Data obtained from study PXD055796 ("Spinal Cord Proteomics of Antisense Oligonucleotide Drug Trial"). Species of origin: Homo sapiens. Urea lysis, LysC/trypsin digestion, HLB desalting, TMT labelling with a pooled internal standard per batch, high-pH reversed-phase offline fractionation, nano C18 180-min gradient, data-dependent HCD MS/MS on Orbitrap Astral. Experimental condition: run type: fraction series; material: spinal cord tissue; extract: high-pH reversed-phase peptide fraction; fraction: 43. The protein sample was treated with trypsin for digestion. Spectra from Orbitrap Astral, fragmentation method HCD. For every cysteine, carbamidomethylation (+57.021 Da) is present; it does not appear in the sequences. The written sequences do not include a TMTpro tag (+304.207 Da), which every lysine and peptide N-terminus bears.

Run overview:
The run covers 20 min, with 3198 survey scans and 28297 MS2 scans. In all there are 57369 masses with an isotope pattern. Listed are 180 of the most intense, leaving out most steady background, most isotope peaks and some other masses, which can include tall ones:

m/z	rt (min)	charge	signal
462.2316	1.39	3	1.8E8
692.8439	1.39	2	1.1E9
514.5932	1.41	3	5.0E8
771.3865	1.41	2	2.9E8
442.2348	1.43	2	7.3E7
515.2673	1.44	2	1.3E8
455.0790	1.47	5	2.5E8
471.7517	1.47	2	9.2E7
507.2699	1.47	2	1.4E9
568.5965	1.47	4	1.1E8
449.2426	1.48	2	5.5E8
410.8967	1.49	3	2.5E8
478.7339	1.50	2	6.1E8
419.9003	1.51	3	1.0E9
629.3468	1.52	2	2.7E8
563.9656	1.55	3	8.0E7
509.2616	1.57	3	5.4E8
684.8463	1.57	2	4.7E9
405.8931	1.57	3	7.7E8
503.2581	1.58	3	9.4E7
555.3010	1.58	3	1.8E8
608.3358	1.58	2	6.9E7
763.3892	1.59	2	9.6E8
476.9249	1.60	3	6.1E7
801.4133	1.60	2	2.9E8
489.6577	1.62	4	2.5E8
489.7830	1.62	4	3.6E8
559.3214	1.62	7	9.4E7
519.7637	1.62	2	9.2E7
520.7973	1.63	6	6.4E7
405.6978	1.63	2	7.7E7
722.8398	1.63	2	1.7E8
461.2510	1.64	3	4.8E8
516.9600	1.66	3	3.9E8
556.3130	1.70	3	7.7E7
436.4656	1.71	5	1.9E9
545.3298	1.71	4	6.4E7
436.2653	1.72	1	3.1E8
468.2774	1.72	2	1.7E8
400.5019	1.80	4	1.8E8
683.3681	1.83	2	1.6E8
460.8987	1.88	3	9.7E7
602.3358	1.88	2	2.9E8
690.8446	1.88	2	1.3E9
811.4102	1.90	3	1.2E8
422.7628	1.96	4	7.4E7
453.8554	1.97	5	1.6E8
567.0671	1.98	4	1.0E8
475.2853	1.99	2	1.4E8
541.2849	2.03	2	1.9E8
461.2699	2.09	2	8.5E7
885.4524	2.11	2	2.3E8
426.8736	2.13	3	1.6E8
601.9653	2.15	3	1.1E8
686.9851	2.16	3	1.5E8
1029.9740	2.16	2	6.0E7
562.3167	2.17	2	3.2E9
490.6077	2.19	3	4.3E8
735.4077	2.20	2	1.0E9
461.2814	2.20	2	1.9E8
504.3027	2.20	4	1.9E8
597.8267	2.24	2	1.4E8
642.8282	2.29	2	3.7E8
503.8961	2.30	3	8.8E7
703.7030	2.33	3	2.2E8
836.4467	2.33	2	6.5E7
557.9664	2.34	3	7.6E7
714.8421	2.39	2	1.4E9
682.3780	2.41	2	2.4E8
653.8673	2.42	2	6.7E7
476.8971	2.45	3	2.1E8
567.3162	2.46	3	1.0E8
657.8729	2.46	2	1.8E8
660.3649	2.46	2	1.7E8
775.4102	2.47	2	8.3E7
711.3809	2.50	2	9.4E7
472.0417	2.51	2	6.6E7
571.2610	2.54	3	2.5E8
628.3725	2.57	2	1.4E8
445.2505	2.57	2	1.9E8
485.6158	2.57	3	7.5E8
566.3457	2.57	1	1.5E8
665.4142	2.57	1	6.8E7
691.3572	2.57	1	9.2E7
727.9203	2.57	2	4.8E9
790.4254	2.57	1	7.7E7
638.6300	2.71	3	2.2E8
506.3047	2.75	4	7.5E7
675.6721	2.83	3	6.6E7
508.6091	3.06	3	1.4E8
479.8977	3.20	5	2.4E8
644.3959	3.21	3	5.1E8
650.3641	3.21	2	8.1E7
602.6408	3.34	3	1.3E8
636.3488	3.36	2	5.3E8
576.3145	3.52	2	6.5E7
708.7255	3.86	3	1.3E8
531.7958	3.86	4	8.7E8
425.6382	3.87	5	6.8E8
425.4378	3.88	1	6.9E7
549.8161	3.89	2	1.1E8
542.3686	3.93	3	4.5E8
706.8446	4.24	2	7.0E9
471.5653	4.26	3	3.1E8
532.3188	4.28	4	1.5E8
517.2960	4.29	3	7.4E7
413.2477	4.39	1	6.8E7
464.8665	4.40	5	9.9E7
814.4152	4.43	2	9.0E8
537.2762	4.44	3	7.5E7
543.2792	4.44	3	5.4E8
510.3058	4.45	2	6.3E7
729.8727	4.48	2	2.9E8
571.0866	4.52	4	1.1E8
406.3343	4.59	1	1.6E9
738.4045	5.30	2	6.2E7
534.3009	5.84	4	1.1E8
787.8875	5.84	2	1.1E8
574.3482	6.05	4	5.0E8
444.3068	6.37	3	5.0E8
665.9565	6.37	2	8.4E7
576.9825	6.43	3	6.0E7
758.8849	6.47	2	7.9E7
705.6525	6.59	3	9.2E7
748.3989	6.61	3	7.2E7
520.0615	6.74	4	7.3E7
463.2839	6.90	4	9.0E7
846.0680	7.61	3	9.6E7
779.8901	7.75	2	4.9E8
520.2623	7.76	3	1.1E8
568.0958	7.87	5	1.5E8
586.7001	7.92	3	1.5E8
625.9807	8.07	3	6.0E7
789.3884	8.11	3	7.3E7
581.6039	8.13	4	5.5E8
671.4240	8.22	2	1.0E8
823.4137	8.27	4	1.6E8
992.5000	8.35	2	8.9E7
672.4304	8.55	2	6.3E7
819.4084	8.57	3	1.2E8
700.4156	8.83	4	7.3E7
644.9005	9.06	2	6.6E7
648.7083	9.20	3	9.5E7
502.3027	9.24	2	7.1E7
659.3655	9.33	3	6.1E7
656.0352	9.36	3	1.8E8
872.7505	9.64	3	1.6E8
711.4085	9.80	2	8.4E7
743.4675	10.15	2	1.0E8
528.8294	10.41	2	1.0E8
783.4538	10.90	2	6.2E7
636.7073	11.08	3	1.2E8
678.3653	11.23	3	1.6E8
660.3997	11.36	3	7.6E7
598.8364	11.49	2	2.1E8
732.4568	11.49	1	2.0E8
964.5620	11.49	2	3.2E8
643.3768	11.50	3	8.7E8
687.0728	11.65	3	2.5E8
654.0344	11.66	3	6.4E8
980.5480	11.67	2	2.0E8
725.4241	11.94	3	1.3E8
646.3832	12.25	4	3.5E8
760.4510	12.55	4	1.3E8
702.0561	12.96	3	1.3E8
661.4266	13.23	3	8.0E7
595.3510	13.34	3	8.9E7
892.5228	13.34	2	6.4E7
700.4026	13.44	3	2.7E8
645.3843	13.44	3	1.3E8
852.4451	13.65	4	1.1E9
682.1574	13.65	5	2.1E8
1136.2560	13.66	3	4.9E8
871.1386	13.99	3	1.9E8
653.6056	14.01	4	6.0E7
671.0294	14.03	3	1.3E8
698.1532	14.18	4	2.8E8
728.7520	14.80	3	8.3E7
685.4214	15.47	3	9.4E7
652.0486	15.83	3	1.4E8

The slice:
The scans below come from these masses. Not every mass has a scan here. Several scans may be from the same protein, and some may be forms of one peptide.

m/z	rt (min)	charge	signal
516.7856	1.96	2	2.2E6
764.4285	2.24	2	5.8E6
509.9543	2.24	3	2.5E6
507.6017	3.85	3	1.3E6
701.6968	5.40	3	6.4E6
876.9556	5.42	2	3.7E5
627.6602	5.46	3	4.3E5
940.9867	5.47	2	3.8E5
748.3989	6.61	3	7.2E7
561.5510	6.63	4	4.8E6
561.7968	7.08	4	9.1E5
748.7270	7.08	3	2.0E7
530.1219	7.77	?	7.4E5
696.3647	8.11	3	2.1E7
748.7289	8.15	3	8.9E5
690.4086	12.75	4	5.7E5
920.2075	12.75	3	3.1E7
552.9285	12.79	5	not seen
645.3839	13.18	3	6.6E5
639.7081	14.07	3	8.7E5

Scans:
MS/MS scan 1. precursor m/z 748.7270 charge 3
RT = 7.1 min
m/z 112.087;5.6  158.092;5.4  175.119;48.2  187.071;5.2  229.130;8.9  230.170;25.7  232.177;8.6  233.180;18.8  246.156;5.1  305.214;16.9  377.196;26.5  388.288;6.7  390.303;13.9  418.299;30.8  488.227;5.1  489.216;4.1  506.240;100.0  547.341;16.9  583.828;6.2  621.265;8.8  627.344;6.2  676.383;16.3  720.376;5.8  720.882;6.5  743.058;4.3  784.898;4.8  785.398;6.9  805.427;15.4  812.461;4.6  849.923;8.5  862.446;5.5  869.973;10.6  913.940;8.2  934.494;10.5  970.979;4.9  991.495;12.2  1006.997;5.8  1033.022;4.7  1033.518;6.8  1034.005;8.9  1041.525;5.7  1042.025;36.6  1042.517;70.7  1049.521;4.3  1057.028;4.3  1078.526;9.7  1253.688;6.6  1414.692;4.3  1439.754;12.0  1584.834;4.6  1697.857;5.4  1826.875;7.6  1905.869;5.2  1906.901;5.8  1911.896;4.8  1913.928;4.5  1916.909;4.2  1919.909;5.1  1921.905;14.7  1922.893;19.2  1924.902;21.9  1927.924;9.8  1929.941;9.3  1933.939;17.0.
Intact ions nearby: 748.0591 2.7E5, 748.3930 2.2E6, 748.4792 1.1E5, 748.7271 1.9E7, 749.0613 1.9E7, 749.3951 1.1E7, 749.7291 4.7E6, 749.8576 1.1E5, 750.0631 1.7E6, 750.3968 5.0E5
Ion assignments: 112.087 imm(R-NH3); 158.092 y1-NH3+; 175.119 y1+; 187.071 internal-EG; 229.130 y2-NH3+; 246.156 y2+; 305.214 cleaved tag; 377.196 y3+; 390.303 a1+; 418.299 b1+; 488.227 y4-H2O+; 489.216 y4-NH3+; 506.240 y4+; 547.341 b2+; 583.828 y7++; 621.265 y5+; 627.344 y8++; 676.383 b3+; 720.376 y10++; 720.882 y10++ isotope; 743.058 p-NH3+++; 784.898 y11++; 785.398 y11++ isotope; 805.427 b4+; 812.461 b9++; 862.446 b5+; 869.973 b10++; 913.940 y13++; 934.494 b11++; 991.495 b6+; 1078.526 b7+; 1253.688 y8+; 1439.754 y10+; 1826.875 y13+
Top hit: LEEEGQ(+0.98)SLKDEMAR
How sure: 99%
Protein: Glial fibrillary acidic protein (GFAP, P14136)

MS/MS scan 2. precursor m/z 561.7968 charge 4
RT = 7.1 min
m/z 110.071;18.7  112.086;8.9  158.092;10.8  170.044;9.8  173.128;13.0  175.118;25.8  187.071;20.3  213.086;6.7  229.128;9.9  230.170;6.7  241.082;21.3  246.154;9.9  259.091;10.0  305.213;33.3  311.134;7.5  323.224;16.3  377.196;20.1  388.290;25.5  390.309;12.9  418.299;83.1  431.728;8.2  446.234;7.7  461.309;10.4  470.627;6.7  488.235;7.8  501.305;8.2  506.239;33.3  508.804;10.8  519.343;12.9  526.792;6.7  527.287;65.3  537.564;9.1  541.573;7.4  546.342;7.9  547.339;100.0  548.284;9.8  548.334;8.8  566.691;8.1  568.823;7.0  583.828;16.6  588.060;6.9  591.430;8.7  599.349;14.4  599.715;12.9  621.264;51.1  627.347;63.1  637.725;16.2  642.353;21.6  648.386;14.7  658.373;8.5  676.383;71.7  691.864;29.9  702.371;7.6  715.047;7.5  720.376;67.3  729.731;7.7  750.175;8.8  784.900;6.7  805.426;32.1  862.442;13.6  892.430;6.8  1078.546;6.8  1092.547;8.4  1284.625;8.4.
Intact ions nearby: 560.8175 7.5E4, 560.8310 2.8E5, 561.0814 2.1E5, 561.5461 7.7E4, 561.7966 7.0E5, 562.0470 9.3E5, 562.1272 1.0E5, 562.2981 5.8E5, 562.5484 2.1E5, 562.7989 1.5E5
The same neutral mass as scan 1, at another charge and at about the same time. The peaks in common include scan 1's y2+, y3+, y4+, y5+, y7++, y8++, y10++ and y11++.
Ion assignments: 112.086 imm(R-NH3); 158.092 y1-NH3+; 175.118 y1+; 187.071 internal-EG; 229.128 y2-NH3+; 241.082 internal-EE-H2O; 246.154 y2+; 259.091 internal-EE; 305.213 cleaved tag; 311.134 y5++; 377.196 y3+; 390.309 a1+; 418.299 b1+; 506.239 y4+; 519.343 a2+; 527.287 y6++; 547.339 b2+; 548.334 internal-KD; 583.828 y7++; 621.264 y5+; 627.347 y8++; 648.386 a3+; 658.373 b3-H2O+; 676.383 b3+; 691.864 y9++; 720.376 y10++; 784.900 y11++; 805.426 b4+; 862.442 b5+
Top hit: LEEEGQ(+0.98)SLKDEMAR
How sure: 99%
Protein: Glial fibrillary acidic protein (GFAP, P14136)

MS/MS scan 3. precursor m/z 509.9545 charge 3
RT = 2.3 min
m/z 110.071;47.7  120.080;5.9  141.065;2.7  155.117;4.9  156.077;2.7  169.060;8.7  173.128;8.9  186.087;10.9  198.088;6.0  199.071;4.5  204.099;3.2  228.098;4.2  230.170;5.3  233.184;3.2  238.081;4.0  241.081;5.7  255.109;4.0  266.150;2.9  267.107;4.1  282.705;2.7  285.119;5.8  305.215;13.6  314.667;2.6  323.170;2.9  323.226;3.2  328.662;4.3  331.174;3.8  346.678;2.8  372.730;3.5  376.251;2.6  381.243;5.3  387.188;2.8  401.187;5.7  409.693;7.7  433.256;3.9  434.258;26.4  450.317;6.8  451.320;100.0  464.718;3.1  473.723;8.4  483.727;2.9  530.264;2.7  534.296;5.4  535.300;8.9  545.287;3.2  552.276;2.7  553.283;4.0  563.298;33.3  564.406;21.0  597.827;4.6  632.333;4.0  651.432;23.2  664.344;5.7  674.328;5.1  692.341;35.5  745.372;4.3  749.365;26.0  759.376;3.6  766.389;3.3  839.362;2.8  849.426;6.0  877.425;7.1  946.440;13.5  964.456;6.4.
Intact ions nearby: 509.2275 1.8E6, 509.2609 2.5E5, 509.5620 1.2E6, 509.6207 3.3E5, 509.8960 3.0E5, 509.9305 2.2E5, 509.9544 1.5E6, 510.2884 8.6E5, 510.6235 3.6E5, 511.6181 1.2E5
Ion assignments: 186.087 internal-GQ; 282.705 y2++; 305.215 cleaved tag; 381.243 y4-H2O++; 434.258 b1+; 451.320 y1+; 535.300 a2+; 545.287 b2-H2O+; 563.298 b2+; 564.406 y2+; 651.432 y3+; 664.344 a3+; 674.328 b3-H2O+; 692.341 b3+; 749.365 b4+; 849.426 a5+; 877.425 b5+; 946.440 b6-H2O+; 964.456 b6+
Top hit: EEEGQSLK
How sure: 99%
Protein: Glial fibrillary acidic protein (GFAP, P14136)

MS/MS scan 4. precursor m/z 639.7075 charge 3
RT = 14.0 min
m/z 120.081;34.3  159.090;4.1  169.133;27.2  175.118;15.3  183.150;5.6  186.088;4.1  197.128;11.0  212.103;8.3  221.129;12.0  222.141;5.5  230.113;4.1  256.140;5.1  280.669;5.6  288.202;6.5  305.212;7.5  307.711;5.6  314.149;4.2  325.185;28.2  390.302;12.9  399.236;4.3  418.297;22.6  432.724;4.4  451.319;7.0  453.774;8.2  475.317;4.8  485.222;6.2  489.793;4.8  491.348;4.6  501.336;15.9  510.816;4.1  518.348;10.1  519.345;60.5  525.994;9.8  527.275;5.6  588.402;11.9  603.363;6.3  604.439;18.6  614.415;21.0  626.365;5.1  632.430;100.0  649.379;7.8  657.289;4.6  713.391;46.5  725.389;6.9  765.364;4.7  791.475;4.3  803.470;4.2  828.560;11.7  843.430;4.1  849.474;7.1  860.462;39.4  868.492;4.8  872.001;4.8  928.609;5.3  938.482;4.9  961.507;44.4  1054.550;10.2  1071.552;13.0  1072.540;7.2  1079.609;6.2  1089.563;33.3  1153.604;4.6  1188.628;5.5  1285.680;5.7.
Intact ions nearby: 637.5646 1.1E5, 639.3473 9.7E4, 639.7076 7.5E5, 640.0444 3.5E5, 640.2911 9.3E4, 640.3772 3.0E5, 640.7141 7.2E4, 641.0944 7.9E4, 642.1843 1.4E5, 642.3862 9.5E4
Ion assignments: 120.081 imm(F); 169.133 internal-PV-CO; 175.118 y1+; 197.128 internal-PV; 212.103 internal-QT-H2O; 230.113 internal-QT; 288.202 y2+; 305.212 cleaved tag; 325.185 internal-PVQ; 390.302 a1+; 399.236 y3-NH3+; 418.297 b1+; 491.348 a2+; 501.336 b2-H2O+; 519.345 b2+; 604.439 a3+; 614.415 b3-H2O+; 626.365 y5+; 632.430 b3+; 713.391 y6+; 828.560 b5+; 843.430 y7-NH3+; 860.462 y7+; 961.507 y8+; 1071.552 y9-H2O+; 1072.540 y9-NH3+; 1089.563 y9+; 1188.628 y10+; 1285.680 y11+
Top hit: ITIPVQTFSN(-17.03)LQIR
How sure: 55%
Other possibilities: ITIPVQTFSNLQ(-17.03)IR, probability 20%
Localization is not certain.
Protein: Glial fibrillary acidic protein (GFAP, P14136), if the peptide is right

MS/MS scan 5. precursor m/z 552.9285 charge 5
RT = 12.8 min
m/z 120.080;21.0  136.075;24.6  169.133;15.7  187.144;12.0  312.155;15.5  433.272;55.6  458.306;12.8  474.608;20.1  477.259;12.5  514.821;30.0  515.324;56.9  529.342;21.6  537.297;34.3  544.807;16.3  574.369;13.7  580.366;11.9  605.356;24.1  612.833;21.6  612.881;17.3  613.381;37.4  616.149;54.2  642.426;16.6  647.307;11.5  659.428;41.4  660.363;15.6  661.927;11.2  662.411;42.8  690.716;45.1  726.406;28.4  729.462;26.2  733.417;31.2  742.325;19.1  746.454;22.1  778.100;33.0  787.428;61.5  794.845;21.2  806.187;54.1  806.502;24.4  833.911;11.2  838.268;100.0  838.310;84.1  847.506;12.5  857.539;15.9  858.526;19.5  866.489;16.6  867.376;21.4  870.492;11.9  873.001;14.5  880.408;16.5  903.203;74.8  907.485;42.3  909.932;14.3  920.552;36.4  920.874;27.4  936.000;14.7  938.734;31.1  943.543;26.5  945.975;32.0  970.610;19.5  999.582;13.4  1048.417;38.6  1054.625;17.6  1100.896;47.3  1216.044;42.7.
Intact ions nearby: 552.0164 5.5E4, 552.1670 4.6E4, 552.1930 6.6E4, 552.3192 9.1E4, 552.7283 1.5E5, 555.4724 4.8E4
Ion assignments: 136.075 imm(Y); 433.272 b1+; 458.306 y4+; 514.821 b3++; 515.324 b3++ isotope; 529.342 y5+; 612.881 b5++; 613.381 b5++ isotope; 642.426 y6+; 662.411 b6++; 729.462 y7+; 970.610 y9+; 1054.625 y10-NH3+
Top hit: QYKPVVYSNTIQSLAAIVR picked at isotope +2
How sure: 99%
Protein: Guanine nucleotide-binding protein G(o) subunit alpha (GNAO1, P09471)

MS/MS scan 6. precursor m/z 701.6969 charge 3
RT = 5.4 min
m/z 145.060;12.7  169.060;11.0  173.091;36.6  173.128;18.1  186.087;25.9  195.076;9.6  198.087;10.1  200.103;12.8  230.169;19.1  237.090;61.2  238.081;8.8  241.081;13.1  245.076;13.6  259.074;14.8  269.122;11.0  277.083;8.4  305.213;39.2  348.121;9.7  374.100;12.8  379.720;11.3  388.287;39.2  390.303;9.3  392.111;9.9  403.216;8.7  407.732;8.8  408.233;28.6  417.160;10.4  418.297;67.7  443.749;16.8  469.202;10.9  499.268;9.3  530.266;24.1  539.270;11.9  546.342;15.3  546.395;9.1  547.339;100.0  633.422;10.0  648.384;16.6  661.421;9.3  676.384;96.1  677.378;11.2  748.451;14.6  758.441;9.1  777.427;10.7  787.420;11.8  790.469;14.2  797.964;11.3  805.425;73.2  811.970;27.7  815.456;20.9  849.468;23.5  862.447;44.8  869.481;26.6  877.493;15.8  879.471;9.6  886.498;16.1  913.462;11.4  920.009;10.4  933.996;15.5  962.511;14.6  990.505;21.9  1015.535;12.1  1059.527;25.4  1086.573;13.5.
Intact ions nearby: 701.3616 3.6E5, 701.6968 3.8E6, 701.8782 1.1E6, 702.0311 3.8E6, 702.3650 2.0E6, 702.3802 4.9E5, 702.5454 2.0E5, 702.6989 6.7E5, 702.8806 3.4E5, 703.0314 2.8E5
Against scan 2, the neutral mass is about 141.09 Da lighter. The peaks in common include that scan's b1+, b2+, b3+, b4+ and b5+.
Ion assignments: 173.091 y2-CH4SO+; 186.087 internal-GQ; 237.090 y2+; 245.076 internal-DE; 259.074 internal-EM(+15.99)-H2O; 277.083 internal-EM(+15.99); 305.213 cleaved tag; 348.121 y3-H2O+; 374.100 internal-DEM(+15.99)-H2O; 390.303 a1+; 392.111 internal-DEM(+15.99); 417.160 y4-CH4SO+; 418.297 b1+; 546.395 internal-LK; 547.339 b2+; 633.422 internal-SLK; 648.384 a3+; 661.421 internal-LKD; 676.384 b3+; 677.378 internal-KDE; 748.451 internal-SLKD; 777.427 a4+; 787.420 b4-H2O+; 805.425 b4+; 811.970 b9++; 849.468 y5-CH4SO+; 862.447 b5+; 869.481 b10++; 913.462 y5+; 933.996 b11++; 962.511 a6+; 990.505 b6+; 1059.527 b7-H2O+
Top hit: LEEEGQSLKDEM(+15.99)A
How sure: 99%
Protein: Glial fibrillary acidic protein (GFAP, P14136)

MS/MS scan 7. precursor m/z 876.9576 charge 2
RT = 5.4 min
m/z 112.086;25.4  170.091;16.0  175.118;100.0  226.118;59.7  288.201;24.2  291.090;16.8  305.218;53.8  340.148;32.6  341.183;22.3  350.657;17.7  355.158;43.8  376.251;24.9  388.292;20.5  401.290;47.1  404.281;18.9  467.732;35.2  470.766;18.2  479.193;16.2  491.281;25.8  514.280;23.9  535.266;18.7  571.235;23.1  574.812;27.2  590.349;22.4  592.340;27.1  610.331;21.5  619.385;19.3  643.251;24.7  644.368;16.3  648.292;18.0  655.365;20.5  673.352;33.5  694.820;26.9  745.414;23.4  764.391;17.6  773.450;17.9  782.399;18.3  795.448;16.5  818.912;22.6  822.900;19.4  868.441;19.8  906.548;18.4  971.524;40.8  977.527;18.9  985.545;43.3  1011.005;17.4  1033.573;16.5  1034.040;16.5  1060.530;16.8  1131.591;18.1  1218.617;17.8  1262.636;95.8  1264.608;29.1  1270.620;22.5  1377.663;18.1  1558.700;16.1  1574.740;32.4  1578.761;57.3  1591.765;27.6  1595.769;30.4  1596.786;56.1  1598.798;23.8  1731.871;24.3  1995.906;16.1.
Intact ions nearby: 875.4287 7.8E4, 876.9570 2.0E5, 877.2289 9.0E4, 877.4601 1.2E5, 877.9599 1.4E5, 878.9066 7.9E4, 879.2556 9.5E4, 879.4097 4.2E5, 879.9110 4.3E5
Ion assignments: 112.086 imm(R-NH3); 175.118 y1+; 288.201 y2+; 376.251 b1+; 401.290 y3+; 491.281 b2+; 571.235 internal-PTEQD; 644.368 y5+; 764.391 b4-H2O+; 782.399 b4+; 868.441 p-NH3++; 971.524 y8+; 1262.636 y10+; 1377.663 y11+
Top hit: ADYQPTEQDILR
How sure: 99%
Protein: Guanine nucleotide-binding protein G(o) subunit alpha (GNAO1, P09471)

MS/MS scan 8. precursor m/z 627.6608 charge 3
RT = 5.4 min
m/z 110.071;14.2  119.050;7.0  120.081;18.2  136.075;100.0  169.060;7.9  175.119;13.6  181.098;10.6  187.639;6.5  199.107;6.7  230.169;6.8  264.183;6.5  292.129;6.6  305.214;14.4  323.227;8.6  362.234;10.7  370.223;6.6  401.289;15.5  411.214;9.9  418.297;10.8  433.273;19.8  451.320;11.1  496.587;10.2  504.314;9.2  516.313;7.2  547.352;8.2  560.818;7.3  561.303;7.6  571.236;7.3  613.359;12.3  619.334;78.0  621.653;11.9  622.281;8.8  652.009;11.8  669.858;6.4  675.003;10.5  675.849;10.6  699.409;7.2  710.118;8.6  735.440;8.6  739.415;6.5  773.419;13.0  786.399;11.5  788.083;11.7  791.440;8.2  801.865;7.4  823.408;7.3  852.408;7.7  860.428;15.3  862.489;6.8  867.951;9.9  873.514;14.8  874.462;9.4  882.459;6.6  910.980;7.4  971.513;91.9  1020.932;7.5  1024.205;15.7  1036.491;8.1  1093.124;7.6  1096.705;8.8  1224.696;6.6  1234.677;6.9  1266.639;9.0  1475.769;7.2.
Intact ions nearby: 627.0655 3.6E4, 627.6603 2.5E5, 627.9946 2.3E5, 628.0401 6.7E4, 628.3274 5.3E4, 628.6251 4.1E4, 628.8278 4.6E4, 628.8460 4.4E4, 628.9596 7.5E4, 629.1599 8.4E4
Against scan 7, the neutral mass is about 128.06 Da heavier. Recurring here: that scan's y1+, y3+ and y8+. Shifted by that mass: that scan's b1+ to 504.314 (b3+ here), b2+ to 619.334 (b4+ here).
Ion assignments: 136.075 imm(Y); 175.119 y1+; 181.098 internal-PT-H2O; 199.107 internal-PT; 292.129 internal-YQ; 305.214 cleaved tag; 362.234 b1+; 401.289 y3+; 433.273 b2+; 504.314 b3+; 516.313 y4+; 571.236 internal-PTEQD; 619.334 b4+; 621.653 p-H2O+++; 773.419 y6+; 874.462 y7+; 971.513 y8+
Top hit: GAADYQPTEQDILR
How sure: 99%
Protein: Guanine nucleotide-binding protein G(o) subunit alpha (GNAO1, P09471)

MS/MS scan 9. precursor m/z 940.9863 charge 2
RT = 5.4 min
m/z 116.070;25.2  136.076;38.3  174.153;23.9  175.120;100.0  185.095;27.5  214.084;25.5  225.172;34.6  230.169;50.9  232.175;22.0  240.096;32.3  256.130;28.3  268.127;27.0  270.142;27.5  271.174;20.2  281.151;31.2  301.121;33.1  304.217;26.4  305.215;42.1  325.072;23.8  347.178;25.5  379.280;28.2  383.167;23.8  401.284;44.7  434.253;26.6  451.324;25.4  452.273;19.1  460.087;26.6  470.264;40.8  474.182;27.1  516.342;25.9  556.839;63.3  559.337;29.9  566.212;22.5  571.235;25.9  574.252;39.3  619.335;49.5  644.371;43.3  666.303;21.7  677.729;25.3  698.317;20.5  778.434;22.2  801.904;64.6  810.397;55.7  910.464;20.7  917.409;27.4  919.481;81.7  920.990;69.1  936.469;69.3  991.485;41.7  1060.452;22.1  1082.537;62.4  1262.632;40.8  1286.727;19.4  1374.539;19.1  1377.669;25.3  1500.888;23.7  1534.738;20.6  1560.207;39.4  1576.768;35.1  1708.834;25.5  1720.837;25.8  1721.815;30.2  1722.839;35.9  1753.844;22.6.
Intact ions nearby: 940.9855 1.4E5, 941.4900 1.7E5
The same neutral mass as scan 8, at another charge and at about the same time. Shared peaks include that scan's b4+, y1+ and y3+.
Ion assignments: 136.076 imm(Y); 175.120 y1+; 271.174 y2-NH3+; 305.215 cleaved tag; 401.284 y3+; 470.264 internal-QDIL; 474.182 internal-TEQD; 571.235 internal-PTEQD; 619.335 b4+; 644.371 y5+; 910.464 b6+; 1082.537 y9-NH3+; 1262.632 y10+; 1377.669 y11+; 1576.768 b12-NH3+
Top hit: GAADYQPTEQDILR
How sure: 85%
Protein: Guanine nucleotide-binding protein G(o) subunit alpha (GNAO1, P09471)

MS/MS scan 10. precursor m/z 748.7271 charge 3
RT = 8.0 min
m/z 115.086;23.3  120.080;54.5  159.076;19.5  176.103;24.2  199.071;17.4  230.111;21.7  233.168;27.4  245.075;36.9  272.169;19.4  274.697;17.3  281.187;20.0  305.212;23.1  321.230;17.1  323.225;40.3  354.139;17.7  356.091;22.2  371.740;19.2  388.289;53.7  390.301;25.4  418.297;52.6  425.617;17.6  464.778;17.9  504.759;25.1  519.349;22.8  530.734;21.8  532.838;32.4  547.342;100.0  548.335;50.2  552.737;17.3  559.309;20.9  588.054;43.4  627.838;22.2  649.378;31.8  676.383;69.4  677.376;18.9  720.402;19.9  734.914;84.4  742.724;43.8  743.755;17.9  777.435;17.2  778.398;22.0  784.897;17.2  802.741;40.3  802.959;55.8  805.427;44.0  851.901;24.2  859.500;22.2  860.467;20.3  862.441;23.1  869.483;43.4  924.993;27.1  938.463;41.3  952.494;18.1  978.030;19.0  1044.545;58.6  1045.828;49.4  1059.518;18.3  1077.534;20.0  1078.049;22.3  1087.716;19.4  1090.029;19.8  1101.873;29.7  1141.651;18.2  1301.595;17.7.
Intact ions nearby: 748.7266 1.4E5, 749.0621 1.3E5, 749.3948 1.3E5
The same precursor as scan 1. A modification may sit on another residue here, which would move the fragments between the two sites. Shared peaks include that scan's b1+, b2+, b3+, b4+, b5+ and y11++.
Ion assignments: 159.076 y1-NH3+; 176.103 y1+; 230.111 y2-NH3+; 305.212 cleaved tag; 390.301 a1+; 418.297 b1+; 519.349 a2+; 547.342 b2+; 627.838 y8++; 676.383 b3+; 677.376 internal-KDE; 742.724 p-H2O+++; 777.435 a4+; 784.897 y11++; 802.959 b9-H2O++; 805.427 b4+; 860.467 b10-H2O++; 862.441 b5+; 869.483 b10++; 924.993 b11-H2O++; 1059.518 b7-H2O+; 1077.534 b7+
Top hit: LEEEGQSLKDEMAR(+0.98)
How sure: 90%
Protein: Glial fibrillary acidic protein (GFAP, P14136)

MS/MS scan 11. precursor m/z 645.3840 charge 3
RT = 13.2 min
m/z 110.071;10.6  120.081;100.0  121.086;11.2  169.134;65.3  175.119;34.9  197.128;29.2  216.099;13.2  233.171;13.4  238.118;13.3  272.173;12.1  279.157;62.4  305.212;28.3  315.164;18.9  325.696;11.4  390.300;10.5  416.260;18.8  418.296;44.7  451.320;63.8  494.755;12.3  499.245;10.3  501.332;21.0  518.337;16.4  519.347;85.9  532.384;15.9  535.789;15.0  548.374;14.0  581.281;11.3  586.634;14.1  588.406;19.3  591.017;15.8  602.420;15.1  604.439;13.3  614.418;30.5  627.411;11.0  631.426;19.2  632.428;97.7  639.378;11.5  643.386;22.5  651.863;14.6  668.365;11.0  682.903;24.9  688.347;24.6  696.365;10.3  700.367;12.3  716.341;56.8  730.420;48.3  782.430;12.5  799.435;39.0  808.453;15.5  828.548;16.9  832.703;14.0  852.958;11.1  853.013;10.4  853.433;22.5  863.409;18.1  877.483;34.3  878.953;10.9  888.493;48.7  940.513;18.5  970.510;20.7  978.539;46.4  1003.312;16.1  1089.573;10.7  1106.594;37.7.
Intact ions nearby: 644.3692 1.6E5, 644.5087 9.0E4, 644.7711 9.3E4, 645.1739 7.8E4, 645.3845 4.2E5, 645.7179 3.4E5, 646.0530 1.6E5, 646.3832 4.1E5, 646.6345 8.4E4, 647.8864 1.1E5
Ion assignments: 120.081 imm(F); 121.086 imm(F) isotope; 169.134 internal-PV-CO; 175.119 y1+; 197.128 internal-PV; 305.212 cleaved tag; 315.164 internal-SNL; 390.300 a1+; 416.260 y3+; 418.296 b1+; 501.332 b2-H2O+; 519.347 b2+; 604.439 a3+; 614.418 b3-H2O+; 632.428 b3+; 639.378 p-H2O+++; 643.386 y5+; 651.863 y11++; 730.420 y6+; 828.548 b5+; 877.483 y7+; 978.539 y8+; 1089.573 y9-NH3+; 1106.594 y9+
Top hit: ITIPVQTFSNLQIR
How sure: 99%
Protein: Glial fibrillary acidic protein (GFAP, P14136)

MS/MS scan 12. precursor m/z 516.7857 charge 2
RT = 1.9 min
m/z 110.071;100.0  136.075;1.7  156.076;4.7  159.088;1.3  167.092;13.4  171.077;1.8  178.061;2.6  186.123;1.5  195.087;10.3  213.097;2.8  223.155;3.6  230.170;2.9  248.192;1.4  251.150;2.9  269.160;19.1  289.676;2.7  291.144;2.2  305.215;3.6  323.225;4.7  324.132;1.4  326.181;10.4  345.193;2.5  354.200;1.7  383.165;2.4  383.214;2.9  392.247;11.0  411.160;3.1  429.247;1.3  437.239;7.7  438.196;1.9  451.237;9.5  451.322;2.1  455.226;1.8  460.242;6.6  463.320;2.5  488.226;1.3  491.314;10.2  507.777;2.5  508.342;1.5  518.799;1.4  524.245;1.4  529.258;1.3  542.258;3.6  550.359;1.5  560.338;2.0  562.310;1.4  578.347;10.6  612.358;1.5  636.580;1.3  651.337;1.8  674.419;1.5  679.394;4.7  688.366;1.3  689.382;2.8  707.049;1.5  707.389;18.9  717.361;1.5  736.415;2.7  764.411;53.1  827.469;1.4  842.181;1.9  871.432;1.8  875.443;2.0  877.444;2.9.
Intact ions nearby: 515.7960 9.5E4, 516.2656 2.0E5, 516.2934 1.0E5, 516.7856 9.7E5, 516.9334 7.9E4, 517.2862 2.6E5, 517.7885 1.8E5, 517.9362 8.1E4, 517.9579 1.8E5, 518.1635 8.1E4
Ion assignments: 110.071 imm(H); 167.092 internal-GH-CO; 195.087 internal-GH; 251.150 y2-H2O+; 269.160 y2+; 305.215 cleaved tag; 324.132 internal-EGH; 326.181 y3+; 392.247 b1+; 411.160 internal-SEGH; 451.237 b6++; 455.226 y4+; 463.320 a2+; 491.314 b2+; 507.777 p-H2O++; 524.245 y5-H2O+; 542.258 y5+; 560.338 b3-H2O+; 578.347 b3+; 679.394 a4+; 689.382 b4-H2O+; 707.389 b4+; 736.415 a5+; 764.411 b5+
Top hit: SVSEGHL
How sure: 99%
Protein: Glial fibrillary acidic protein (GFAP, P14136)

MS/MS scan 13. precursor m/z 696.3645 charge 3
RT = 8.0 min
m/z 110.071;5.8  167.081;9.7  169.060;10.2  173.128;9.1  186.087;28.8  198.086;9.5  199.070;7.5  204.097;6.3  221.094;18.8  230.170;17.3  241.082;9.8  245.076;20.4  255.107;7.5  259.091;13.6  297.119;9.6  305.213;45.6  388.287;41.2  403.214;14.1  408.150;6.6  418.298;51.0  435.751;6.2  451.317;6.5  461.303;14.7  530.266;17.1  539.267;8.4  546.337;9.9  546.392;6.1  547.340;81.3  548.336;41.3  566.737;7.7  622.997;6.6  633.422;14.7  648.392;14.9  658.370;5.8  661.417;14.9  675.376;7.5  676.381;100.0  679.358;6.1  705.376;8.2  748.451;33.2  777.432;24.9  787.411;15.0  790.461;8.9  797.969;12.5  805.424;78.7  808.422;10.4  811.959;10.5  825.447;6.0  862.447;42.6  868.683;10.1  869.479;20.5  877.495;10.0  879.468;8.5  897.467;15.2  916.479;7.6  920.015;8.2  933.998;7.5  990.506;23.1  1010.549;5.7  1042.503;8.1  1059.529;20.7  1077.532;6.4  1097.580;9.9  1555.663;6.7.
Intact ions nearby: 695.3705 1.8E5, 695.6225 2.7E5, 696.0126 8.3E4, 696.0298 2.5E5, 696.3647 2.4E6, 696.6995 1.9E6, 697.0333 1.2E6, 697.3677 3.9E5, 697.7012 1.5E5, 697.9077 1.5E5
Compared with scan 6, this peptide measures about 16.00 Da lighter. The peaks in common include scan 6's b2+, b3+, b4+, b5+, b6+, b9++, b10++ and b11++. Moved by the same mass: that scan's y2+ to 221.094, y5+ to 897.467.
Ion assignments: 186.087 internal-GQ; 221.094 y2+; 241.082 internal-EE-H2O; 245.076 internal-DE; 259.091 internal-EE; 305.213 cleaved tag; 418.298 b1+; 546.392 internal-LK; 547.340 b2+; 548.336 internal-KD; 633.422 internal-SLK; 648.392 a3+; 658.370 b3-H2O+; 661.417 internal-LKD; 676.381 b3+; 748.451 internal-SLKD; 777.432 a4+; 787.411 b4-H2O+; 790.461 internal-LKDE; 805.424 b4+; 808.422 internal-KDEM; 811.959 b9++; 862.447 b5+; 869.479 b10++; 897.467 y5+; 933.998 b11++; 990.506 b6+; 1010.549 y6+; 1059.529 b7-H2O+; 1077.532 b7+; 1097.580 y7+
Top hit: LEEEGQSLKDEMA
How sure: 99%
Protein: Glial fibrillary acidic protein (GFAP, P14136)

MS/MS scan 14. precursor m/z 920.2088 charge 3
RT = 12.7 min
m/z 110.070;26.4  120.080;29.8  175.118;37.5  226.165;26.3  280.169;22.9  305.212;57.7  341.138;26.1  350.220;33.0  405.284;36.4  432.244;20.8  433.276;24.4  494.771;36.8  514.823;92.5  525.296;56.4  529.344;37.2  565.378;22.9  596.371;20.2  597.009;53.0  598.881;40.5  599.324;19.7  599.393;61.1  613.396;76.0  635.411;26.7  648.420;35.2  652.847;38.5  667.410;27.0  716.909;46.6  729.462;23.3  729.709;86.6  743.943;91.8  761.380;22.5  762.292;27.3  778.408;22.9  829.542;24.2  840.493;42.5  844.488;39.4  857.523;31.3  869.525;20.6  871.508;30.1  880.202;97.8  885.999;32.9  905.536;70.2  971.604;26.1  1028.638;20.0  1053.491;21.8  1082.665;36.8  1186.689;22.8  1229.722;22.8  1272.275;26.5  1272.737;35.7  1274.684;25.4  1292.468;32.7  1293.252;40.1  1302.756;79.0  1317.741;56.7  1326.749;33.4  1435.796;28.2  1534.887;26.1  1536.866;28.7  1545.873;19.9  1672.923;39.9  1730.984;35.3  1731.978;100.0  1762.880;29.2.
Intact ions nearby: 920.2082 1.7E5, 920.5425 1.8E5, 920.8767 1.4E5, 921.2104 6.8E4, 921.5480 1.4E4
Ion assignments: 175.118 y1+; 405.284 a1+; 433.276 b1+; 514.823 b3++; 529.344 y5+; 729.462 y7+; 743.943 b7++; 840.493 y8-NH3+; 844.488 b9++; 857.523 y8+; 885.999 b10-H2O++; 1028.638 b3+; 1186.689 b16++; 1272.737 y12+; 1435.796 y13+; 1534.887 y14+; 1730.984 y16+
Top hit: QYKPVVYSNTIQSLAAIVR
How sure: 99%
Protein: Guanine nucleotide-binding protein G(o) subunit alpha (GNAO1, P09471)

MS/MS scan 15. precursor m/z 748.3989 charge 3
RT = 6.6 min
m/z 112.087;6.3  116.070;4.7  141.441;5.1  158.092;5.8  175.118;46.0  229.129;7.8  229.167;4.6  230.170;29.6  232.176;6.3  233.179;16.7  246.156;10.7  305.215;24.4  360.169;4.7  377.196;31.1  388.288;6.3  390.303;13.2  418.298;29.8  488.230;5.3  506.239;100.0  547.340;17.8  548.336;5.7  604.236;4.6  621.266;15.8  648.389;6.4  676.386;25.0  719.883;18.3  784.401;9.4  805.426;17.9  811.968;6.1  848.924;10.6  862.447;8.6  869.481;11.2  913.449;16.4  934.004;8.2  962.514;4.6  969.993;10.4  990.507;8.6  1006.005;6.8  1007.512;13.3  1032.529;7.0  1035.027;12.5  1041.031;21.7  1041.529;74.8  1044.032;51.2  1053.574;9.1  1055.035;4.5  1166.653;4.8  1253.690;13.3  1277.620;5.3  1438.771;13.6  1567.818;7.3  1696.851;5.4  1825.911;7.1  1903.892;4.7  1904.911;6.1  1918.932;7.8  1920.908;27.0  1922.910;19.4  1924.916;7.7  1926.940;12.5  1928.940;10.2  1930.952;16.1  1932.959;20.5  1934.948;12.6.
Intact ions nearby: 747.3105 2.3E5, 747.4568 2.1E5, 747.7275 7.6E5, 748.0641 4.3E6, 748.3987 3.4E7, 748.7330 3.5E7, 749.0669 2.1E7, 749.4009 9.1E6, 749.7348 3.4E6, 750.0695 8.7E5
Relative to scan 2, this peptide measures about 0.98 Da lighter. Shared peaks include that scan's b3+, b4+, b5+, y1+, y2+, y3+, y4+ and y5+. Shifted by that mass, divided by the ion's charge: scan 2's y10++ to 719.883, y11++ to 784.401.
Ion assignments: 112.087 imm(R-NH3); 158.092 y1-NH3+; 175.118 y1+; 229.129 y2-NH3+; 246.156 y2+; 305.215 cleaved tag; 360.169 y3-NH3+; 377.196 y3+; 390.303 a1+; 418.298 b1+; 488.230 y4-H2O+; 506.239 y4+; 547.340 b2+; 548.336 internal-KD; 604.236 y5-NH3+; 621.266 y5+; 648.389 a3+; 676.386 b3+; 719.883 y10++; 784.401 y11++; 805.426 b4+; 811.968 b9++; 848.924 y12++; 862.447 b5+; 869.481 b10++; 913.449 y13++; 934.004 b11++; 962.514 a6+; 990.507 b6+; 1035.027 b13++; 1053.574 y6+; 1166.653 y7+; 1253.690 y8+; 1438.771 y10+; 1567.818 y11+; 1696.851 y12+; 1825.911 y13+
Top hit: LEEEGQSLKDEMAR
How sure: 99%
Protein: Glial fibrillary acidic protein (GFAP, P14136)

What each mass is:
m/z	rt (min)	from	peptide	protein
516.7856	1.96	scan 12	SVSEGHL	GFAP
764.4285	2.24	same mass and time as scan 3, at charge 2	EEEGQSLK	GFAP
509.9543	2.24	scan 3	EEEGQSLK	GFAP
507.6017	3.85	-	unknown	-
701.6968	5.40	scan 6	LEEEGQSLKDEM(+15.99)A	GFAP
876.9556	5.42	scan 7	ADYQPTEQDILR	GNAO1
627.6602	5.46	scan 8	GAADYQPTEQDILR	GNAO1
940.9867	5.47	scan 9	GAADYQPTEQDILR	GNAO1
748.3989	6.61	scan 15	LEEEGQSLKDEMAR	GFAP
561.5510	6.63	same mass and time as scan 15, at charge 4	LEEEGQSLKDEMAR	GFAP
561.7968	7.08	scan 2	LEEEGQ(+0.98)SLKDEMAR	GFAP
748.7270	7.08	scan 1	LEEEGQ(+0.98)SLKDEMAR	GFAP
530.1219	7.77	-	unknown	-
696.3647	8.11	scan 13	LEEEGQSLKDEMA	GFAP
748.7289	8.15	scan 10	LEEEGQSLKDEMAR(+0.98)	GFAP
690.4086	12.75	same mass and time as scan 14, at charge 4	QYKPVVYSNTIQSLAAIVR	GNAO1
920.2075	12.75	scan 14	QYKPVVYSNTIQSLAAIVR	GNAO1
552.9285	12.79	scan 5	QYKPVVYSNTIQSLAAIVR picked at isotope +2	GNAO1
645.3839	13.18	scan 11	ITIPVQTFSNLQIR	GFAP
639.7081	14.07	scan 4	ITIPVQTFSN(-17.03)LQIR (uncertain)	GFAP, if the peptide is right

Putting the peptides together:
- Scans 1, 2, 3, 6, 10, 11, 12, 13 and 15: 5 peptides of Glial fibrillary acidic protein (GFAP, P14136). These scans cover residues 331-344, 377-390 and 398-404 of its 432 residues. Scan 4 may belong here too.
- Scans 5, 7, 8, 9 and 14: 3 peptides of Guanine nucleotide-binding protein G(o) subunit alpha (GNAO1, P09471). These scans cover residues 68-86 and 164-177 of its 354 residues.